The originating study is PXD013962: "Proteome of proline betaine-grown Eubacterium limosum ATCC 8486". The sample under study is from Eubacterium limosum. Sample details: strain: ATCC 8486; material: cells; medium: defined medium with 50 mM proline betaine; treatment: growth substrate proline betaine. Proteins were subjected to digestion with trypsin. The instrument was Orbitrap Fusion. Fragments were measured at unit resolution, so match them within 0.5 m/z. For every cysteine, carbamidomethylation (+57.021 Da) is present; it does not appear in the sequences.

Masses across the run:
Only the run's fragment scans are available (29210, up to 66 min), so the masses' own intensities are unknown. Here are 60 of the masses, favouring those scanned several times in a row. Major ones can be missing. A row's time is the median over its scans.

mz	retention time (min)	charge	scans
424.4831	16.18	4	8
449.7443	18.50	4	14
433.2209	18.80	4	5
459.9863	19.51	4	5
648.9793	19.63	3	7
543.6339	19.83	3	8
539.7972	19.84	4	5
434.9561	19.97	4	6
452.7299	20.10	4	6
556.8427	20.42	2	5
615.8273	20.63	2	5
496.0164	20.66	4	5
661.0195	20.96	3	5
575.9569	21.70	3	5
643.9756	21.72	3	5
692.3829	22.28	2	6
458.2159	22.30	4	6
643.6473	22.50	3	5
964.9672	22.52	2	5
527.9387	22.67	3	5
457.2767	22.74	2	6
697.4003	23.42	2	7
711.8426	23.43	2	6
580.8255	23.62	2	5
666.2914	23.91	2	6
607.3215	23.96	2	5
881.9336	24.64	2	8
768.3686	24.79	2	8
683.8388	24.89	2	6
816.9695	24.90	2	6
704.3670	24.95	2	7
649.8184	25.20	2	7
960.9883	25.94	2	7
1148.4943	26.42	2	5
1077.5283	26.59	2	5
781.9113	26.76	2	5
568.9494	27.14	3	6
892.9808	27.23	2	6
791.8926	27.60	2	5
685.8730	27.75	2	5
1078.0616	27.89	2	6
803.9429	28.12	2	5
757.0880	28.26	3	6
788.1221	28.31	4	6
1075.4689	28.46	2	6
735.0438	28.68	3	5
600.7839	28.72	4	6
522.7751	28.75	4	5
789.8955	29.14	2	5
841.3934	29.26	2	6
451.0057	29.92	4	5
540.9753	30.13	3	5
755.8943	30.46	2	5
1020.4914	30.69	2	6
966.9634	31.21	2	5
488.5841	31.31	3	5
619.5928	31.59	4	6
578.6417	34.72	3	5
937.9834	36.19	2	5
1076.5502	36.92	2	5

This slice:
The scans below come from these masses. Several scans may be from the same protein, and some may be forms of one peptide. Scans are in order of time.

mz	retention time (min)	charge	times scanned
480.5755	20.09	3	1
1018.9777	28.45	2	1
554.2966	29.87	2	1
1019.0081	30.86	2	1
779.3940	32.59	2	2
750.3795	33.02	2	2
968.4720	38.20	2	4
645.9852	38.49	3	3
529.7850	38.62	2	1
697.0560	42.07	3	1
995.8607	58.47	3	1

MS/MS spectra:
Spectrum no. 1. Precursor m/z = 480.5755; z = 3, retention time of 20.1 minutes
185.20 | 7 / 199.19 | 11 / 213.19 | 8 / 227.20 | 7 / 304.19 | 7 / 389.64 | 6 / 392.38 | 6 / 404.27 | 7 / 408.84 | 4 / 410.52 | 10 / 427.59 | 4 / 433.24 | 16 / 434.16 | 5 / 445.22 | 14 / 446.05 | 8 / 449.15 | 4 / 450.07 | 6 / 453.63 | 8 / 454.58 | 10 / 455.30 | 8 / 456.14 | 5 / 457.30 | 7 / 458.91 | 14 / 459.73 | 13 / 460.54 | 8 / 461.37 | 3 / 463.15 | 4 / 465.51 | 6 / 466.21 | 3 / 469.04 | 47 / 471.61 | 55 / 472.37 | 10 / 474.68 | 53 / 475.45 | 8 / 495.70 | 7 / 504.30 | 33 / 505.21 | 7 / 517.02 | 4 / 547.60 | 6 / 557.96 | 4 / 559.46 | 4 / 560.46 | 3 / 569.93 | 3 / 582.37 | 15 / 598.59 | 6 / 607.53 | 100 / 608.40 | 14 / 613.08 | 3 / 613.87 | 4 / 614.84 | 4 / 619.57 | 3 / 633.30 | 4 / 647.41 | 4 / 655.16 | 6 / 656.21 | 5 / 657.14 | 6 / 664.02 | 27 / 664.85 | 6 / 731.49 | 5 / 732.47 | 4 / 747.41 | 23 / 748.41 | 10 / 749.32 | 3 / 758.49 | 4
Plausible peptides: {"ILTHINDEAEER": "99%"}
Peak annotations: a2 199.19, b2 227.20, y2 304.19, y3 433.24, y3+i 434.16, b8^2 469.04, prec-H2O^3 474.68, y4 504.30, y4+i 505.21, y10^2 607.53, y11^2 664.02

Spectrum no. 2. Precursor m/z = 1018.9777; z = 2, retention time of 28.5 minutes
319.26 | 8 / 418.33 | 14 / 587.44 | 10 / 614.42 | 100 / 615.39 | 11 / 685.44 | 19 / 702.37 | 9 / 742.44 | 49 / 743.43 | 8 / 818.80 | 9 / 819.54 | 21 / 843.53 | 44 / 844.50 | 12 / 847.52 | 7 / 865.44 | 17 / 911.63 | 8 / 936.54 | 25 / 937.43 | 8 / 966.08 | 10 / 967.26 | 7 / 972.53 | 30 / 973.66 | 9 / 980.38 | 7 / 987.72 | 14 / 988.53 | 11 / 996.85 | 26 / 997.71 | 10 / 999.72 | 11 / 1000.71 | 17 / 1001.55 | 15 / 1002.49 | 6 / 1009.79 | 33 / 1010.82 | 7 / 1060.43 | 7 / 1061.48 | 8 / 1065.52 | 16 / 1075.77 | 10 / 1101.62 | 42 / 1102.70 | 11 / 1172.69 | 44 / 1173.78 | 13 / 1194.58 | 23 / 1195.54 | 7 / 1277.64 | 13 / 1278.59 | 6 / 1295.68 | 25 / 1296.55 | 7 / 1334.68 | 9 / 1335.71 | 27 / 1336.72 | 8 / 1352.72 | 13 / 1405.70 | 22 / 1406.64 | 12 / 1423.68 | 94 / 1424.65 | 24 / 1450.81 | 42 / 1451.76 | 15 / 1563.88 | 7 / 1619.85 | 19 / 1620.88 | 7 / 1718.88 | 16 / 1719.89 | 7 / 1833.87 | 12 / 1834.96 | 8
Plausible peptides: {"VMDQIDYAEETGAPVVDGK": "99%"}
Peak annotations: y3 319.26, y4 418.33, b5 587.44, y6 614.42, y6+i 615.39, y7 685.44, b6 702.37, y8 742.44, y8+i 743.43, y9 843.53, y9+i 844.50, b7-H2O 847.52, b7 865.44, b8 936.54, b8+i 937.43, y10 972.53, y10+i 973.66, prec-H2O^2 1009.79, b9 1065.52, y11 1101.62, y11+i 1102.70, y12 1172.69, y12+i 1173.78, b10 1194.58, b10+i 1195.54, b11-H2O 1277.64, b11 1295.68, b11+i 1296.55, b12-H2O 1334.68, y13 1335.71, y13+i 1336.72, b12 1352.72, b13-H2O 1405.70, b13 1423.68, b13+i 1424.65, y14 1450.81, y14+i 1451.76, y15 1563.88, b15 1619.85, b15+i 1620.88, b16 1718.88, b16+i 1719.89, b17 1833.87, b17+i 1834.96

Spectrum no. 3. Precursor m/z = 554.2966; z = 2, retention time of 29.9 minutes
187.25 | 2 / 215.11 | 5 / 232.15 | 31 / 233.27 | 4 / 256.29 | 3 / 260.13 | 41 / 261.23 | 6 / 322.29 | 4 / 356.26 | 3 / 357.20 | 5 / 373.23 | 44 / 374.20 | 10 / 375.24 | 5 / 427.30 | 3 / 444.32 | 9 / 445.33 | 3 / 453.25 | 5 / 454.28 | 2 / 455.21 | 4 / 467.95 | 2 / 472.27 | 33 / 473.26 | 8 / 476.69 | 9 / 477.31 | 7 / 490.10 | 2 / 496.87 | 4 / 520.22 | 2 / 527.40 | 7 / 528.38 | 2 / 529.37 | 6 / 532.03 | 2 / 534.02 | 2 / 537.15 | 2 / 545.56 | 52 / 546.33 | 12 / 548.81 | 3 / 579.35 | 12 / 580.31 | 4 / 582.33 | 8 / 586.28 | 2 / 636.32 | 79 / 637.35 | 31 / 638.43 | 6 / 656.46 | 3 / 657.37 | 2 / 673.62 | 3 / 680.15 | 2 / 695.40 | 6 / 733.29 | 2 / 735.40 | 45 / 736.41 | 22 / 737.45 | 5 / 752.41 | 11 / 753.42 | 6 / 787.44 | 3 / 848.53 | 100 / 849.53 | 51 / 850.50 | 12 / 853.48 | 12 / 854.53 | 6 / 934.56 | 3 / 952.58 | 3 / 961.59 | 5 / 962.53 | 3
Plausible peptides: {"CVLVGGFDIK": "99%"}
Peak annotations: a2 232.15, b2 or y2 260.13, y3-H2O 357.20, b3 373.23, b3+i 374.20, y3 375.24, a4 444.32, b4 472.27, b4+i 473.26, b5 529.37, prec-H2O^2 545.56, y5 579.35, y5+i 580.31, b6 586.28, y6 636.32, y6+i 637.35, b7 733.29, y7 735.40, y7+i 736.41, y8 848.53, y8+i 849.53, b9 961.59, b9+i 962.53

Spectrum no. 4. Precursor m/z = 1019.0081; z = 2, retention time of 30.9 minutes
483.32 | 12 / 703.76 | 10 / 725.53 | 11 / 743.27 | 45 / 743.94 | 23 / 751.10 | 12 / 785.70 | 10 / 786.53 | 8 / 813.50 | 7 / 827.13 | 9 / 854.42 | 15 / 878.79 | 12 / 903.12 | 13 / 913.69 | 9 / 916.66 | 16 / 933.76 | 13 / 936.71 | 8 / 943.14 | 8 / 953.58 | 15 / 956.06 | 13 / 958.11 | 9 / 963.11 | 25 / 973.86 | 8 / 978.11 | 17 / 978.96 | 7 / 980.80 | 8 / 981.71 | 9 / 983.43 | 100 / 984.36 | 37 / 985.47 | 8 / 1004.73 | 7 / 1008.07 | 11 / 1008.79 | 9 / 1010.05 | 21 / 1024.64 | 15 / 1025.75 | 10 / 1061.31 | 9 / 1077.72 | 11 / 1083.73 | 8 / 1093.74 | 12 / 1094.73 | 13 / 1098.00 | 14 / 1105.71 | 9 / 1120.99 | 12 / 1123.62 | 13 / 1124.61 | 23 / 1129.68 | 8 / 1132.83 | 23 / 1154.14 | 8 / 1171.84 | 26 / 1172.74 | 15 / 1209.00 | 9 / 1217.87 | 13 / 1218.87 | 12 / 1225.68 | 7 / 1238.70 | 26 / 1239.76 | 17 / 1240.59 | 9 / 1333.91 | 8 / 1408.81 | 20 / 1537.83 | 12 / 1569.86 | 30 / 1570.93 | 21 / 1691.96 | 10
Plausible peptides: {"VANVDEGIDVAVELEHGNR picked at isotope +1": "99%"}
Peak annotations: y4 483.32, y6 725.53, y15^2 827.13, y7 854.42, y17^2 933.76, y8 953.58, y9 1024.64, y9+i 1025.75, b11 1083.73, y10 1123.62, y11 1238.70, y11+i 1239.76, y13 1408.81, y14 1537.83

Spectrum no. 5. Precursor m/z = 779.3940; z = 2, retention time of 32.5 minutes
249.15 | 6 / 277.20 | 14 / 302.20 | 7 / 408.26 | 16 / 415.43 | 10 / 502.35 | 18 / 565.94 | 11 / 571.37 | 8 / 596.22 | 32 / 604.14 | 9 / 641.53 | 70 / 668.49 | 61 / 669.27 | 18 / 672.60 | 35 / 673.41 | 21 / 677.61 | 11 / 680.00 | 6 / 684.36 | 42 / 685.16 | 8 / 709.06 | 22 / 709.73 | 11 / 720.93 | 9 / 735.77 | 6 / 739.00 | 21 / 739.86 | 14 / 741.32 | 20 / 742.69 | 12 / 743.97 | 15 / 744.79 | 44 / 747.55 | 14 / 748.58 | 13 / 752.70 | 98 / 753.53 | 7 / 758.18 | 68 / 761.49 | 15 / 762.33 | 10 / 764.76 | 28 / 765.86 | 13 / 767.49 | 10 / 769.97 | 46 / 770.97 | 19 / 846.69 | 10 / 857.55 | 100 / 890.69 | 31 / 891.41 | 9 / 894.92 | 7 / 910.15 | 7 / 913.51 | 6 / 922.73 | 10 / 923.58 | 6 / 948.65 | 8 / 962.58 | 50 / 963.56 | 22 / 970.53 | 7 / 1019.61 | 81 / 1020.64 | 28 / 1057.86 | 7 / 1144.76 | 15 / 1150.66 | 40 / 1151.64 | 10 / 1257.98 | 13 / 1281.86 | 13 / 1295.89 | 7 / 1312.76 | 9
Plausible peptides: {"YLMMGPTSNFGIVK": "99%"}
Peak annotations: a2 249.15, b2 277.20, b3 408.26, b5 596.22, y12^2 641.53, y7-NH3 747.55, prec-H2O^2 769.97, y9 962.58, y9+i 963.56, y10 1019.61, y10+i 1020.64, y11 1150.66, y11+i 1151.64, b12 1312.76

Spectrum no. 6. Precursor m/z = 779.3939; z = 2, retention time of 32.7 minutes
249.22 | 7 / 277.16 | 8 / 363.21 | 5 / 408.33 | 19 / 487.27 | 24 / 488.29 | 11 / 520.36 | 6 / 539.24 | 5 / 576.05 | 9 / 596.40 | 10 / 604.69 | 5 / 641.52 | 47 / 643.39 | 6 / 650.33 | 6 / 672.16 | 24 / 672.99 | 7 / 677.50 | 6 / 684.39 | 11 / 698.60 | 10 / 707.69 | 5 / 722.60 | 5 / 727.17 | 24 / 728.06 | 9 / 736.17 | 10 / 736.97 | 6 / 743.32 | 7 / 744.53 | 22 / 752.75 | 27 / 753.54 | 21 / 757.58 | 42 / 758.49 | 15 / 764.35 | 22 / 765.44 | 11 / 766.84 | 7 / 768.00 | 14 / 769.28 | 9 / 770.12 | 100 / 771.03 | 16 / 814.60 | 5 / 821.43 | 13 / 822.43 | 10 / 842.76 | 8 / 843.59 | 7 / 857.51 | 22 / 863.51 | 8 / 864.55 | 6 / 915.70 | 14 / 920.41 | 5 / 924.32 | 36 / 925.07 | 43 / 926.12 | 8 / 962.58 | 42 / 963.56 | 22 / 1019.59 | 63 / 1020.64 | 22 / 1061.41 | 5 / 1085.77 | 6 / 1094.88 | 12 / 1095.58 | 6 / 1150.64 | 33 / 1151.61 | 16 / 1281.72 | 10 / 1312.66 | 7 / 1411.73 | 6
The same precursor as scan 5 and at about the same time. Shared peaks include scan 5's b2, b3, b5, b12, y9, y10, y11 and y12^2.
Plausible peptides: {"YLMMGPTSNFGIVK": "99%"}
Peak annotations: a2 249.22, b2 277.16, b3 408.33, b4 539.24, y11^2 576.05, b5 596.40, y12^2 641.52, y6 677.50, y7 764.35, y7+i 765.44, prec-H2O^2 770.12, b8-H2O 863.51, y9 962.58, y9+i 963.56, y10 1019.59, y10+i 1020.64, y11 1150.64, y11+i 1151.61, y12 1281.72, b12 1312.66, b13 1411.73

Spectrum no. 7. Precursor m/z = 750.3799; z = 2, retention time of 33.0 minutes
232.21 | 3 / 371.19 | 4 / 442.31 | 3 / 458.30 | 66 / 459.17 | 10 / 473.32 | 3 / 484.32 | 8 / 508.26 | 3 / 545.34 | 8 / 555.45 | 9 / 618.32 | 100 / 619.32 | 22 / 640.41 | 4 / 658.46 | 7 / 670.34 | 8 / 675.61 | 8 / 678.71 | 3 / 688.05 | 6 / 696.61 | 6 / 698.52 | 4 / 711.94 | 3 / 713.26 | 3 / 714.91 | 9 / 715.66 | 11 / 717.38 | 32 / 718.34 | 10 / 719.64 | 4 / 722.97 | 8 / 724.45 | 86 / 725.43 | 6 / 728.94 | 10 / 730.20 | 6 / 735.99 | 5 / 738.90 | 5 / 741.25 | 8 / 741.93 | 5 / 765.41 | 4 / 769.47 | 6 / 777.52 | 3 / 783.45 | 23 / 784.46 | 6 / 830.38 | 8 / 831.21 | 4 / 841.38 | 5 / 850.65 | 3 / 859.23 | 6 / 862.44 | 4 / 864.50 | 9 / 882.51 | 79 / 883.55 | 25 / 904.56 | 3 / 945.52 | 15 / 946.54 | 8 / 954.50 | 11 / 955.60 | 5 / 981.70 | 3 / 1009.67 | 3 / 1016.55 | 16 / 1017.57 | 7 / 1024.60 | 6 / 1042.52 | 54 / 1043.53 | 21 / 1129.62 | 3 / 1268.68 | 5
Plausible peptides: {"AIDALADLVCPEGR": "99%"}
Peak annotations: y2 232.21, b4 371.19, y4 458.30, y4+i 459.17, y8^2 473.32, b5 484.32, b6 555.45, y5 618.32, y5+i 619.32, y12^2 658.46, b7 670.34, y13^2 714.91, y6 717.38, y6+i 718.34, prec-H2O^2 741.25, b8-H2O 765.41, b8 783.45, b8+i 784.46, y7 830.38, y7+i 831.21, b9-H2O 864.50, b9 882.51, b9+i 883.55, y8 945.52, y8+i 946.54, y9 1016.55, y9+i 1017.57, b10-H2O 1024.60, b10 1042.52, b10+i 1043.53, y10 1129.62, b12 1268.68

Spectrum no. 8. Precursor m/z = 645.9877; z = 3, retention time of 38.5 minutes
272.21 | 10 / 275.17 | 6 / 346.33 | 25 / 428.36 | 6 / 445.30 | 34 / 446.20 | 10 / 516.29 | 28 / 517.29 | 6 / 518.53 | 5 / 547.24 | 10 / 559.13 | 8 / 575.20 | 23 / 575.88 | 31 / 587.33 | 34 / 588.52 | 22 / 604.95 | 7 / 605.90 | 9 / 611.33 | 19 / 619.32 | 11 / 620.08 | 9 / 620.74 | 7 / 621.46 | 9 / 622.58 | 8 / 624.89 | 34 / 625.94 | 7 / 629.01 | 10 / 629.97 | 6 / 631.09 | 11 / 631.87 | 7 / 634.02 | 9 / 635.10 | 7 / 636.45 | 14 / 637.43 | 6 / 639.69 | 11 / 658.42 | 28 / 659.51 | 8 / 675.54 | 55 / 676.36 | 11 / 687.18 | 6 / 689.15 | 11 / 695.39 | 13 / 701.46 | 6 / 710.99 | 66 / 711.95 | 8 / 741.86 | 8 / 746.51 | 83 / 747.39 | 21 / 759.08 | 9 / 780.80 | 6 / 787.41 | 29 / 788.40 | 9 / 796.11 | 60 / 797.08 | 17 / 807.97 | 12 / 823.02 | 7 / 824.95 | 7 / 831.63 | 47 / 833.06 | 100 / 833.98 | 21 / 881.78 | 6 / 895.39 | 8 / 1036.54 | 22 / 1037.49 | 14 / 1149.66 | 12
Plausible peptides: {"DGVFQTMDAAIEAAAVAQK": "99%"}
Peak annotations: b3 272.21, y2 275.17, y3 346.33, y4-NH3 428.36, y4 445.30, y4+i 446.20, y5 516.29, y5+i 517.29, b5 547.24, b11^2 575.20, y6 587.33, y7 658.42, y7+i 659.51, b13^2 675.54, y14^2 695.39, b14^2 710.99, b15^2 746.51, y8 787.41, y8+i 788.40, b16^2 796.11, b17^2 831.63, y16^2 833.06, b18^2 895.39, b10 1036.54, b10+i 1037.49, b11 1149.66

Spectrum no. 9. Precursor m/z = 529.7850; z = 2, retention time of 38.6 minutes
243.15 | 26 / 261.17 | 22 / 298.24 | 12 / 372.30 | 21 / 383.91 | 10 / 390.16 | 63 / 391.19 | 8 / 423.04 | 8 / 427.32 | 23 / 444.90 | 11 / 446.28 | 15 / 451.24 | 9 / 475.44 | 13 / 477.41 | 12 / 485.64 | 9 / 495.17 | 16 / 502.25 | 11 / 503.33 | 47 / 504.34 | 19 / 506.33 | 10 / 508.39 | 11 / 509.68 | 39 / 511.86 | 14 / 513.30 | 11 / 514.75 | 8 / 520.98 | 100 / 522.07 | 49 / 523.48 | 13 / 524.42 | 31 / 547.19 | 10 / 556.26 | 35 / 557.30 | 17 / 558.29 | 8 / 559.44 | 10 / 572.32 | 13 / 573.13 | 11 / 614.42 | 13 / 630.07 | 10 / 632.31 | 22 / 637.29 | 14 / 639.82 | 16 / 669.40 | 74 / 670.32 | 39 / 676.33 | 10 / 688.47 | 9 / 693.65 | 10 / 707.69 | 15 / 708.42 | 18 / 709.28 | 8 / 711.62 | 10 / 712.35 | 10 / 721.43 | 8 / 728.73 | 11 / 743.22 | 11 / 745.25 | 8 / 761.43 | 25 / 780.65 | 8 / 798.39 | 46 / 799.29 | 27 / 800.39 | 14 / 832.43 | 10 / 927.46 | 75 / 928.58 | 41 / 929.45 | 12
Plausible peptides: {"ALIEELEEL": "50%", "ALLEELEEL": "50%"}
Leucine and isoleucine cannot be told apart here.
Peak annotations under the best match: y2-H2O 243.15, y2 261.17, b3 298.24, y3 390.16, y3+i 391.19, b4 427.32, y4 503.33, y4+i 504.34, prec-H2O^2 520.98, b5 556.26, b5+i 557.30, y5 632.31, b6 669.40, b6+i 670.32, y6 761.43, b7 798.39, b7+i 799.29, b8 927.46, b8+i 928.58

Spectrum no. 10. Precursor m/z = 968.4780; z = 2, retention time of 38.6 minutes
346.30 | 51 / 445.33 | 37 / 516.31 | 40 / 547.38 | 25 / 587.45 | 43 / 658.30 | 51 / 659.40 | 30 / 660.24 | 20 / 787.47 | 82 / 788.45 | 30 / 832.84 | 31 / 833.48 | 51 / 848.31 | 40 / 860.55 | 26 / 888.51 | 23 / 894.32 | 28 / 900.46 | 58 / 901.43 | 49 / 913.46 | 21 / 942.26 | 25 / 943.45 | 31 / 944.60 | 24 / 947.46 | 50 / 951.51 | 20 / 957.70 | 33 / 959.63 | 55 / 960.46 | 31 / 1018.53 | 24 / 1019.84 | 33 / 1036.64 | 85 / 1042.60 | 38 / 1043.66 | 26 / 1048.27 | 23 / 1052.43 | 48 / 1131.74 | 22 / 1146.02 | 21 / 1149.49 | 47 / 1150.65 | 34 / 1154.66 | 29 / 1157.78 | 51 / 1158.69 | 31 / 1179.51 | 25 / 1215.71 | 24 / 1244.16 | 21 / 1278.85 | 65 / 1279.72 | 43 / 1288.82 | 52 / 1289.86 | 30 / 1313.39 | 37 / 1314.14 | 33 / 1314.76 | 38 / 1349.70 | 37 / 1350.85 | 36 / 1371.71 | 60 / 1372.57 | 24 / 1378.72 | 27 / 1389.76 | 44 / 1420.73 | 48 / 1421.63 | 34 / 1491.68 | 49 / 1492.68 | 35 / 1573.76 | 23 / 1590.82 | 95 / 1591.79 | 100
The same neutral mass as scan 8, at another charge and at about the same time. The peaks in common include scan 8's b10, b11, y3, y4, y5, y6, y7 and y8.
Plausible peptides: {"DGVFQTMDAAIEAAAVAQK": "99%"}
Peak annotations: y3 346.30, y4 445.33, y5 516.31, b5 547.38, y6 587.45, y7 658.30, y8 787.47, y8+i 788.45, b8 894.32, y9 900.46, prec-H2O^2 959.63, b10-H2O 1018.53, b10 1036.64, y11 1042.60, y11+i 1043.66, b11-H2O 1131.74, b11 1149.49, b11+i 1150.65, y12 1157.78, y12+i 1158.69, y13 1288.82, y13+i 1289.86, b13 1349.70, b13+i 1350.85, y14 1389.76, b14 1420.73, b14+i 1421.63, b15 1491.68, b15+i 1492.68, b16-NH3 1573.76, b16 1590.82, b16+i 1591.79

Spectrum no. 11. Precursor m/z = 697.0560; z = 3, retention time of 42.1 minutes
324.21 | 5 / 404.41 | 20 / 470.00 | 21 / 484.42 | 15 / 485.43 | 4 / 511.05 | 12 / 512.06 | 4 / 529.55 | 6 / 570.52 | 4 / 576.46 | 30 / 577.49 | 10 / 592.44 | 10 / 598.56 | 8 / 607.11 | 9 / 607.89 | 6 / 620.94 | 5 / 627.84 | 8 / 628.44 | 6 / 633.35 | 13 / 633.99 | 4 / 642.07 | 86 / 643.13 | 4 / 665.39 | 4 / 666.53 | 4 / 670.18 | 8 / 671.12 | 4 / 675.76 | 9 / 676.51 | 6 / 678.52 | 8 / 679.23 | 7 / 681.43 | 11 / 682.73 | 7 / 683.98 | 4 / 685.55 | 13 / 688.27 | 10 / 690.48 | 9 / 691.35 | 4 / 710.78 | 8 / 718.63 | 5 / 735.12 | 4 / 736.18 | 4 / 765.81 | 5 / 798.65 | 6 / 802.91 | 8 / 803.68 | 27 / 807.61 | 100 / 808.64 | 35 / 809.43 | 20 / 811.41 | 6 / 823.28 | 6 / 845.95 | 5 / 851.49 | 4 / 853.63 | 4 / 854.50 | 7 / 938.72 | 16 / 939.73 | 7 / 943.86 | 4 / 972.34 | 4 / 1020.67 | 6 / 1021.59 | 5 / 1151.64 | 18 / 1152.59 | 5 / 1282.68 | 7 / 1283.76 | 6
Plausible peptides: {"DHLLAVEELMMPILPIVR": "90%"}
Peak annotations: y7^2 404.41, y8^2 470.00, y4 484.42, y4+i 485.43, b9^2 511.05, b10^2 576.46, b11^2 642.07, b12-H2O^2 681.43, b12^2 690.48, b14^2 803.68, y7 807.61, y7+i 808.64, y8 938.72, y8+i 939.73, b9 1020.67, b10 1151.64, b10+i 1152.59, b11 1282.68, b11+i 1283.76

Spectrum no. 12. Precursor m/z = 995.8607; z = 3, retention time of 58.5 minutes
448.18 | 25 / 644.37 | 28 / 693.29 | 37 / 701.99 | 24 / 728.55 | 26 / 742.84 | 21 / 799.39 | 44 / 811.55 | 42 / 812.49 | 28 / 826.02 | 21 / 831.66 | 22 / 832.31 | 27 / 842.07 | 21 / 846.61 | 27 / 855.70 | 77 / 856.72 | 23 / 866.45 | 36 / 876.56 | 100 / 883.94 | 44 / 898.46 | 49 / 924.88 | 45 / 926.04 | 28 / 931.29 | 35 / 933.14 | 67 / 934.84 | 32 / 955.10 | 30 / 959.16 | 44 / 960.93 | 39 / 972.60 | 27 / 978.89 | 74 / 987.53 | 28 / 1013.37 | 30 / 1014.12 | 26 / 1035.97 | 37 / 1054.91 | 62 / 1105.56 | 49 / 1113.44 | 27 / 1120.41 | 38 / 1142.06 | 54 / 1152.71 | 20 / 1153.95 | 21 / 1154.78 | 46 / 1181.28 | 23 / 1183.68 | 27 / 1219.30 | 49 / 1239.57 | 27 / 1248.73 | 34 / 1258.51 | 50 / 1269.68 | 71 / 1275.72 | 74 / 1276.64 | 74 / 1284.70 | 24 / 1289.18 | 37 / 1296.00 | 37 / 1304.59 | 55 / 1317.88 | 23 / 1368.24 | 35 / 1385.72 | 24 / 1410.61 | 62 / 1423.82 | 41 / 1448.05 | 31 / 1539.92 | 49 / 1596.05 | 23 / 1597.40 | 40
Plausible peptides: unassigned

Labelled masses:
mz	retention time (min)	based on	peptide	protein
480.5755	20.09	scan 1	ILTHINDEAEER	SWIM-type domain-containing protein (A0AAC9W4Y1)
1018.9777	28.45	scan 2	VMDQIDYAEETGAPVVDGK	Aldehyde dehydrogenase EutE (A0ABT5UVU4)
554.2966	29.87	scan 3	CVLVGGFDIK	Aldehyde dehydrogenase EutE (A0ABT5UVU4)
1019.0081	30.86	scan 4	VANVDEGIDVAVELEHGNR picked at isotope +1	Aldehyde dehydrogenase EutE (A0ABT5UVU4)
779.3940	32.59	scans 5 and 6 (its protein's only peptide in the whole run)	YLMMGPTSNFGIVK	Cupin (A0AAC9QTW8) (rests on one peptide)
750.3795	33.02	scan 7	AIDALADLVCPEGR	Aldehyde dehydrogenase EutE (A0ABT5UVU4)
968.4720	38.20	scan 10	DGVFQTMDAAIEAAAVAQK	Aldehyde dehydrogenase EutE (A0ABT5UVU4)
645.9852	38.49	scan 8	DGVFQTMDAAIEAAAVAQK	Aldehyde dehydrogenase EutE (A0ABT5UVU4)
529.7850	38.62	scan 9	ALIEELEEL (I or L uncertain)	SWIM-type domain-containing protein (A0AAC9W4Y1)
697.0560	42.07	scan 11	DHLLAVEELMMPILPIVR	Aldehyde dehydrogenase EutE (A0ABT5UVU4)
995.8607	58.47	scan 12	unassigned	-

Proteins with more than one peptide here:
- Scans 1 and 9: 2 peptides of SWIM-type domain-containing protein (B2M23_18375, A0AAC9W4Y1). These scans cover residues 234-245 and 539-547 of its 547 residues.
- Scans 2, 3, 4, 7, 8, 10 and 11: 6 peptides of Aldehyde dehydrogenase EutE (PTZ04_17040, A0ABT5UVU4). These scans cover residues 15-52, 309-322, 357-393 and 460-469 of its 469 residues.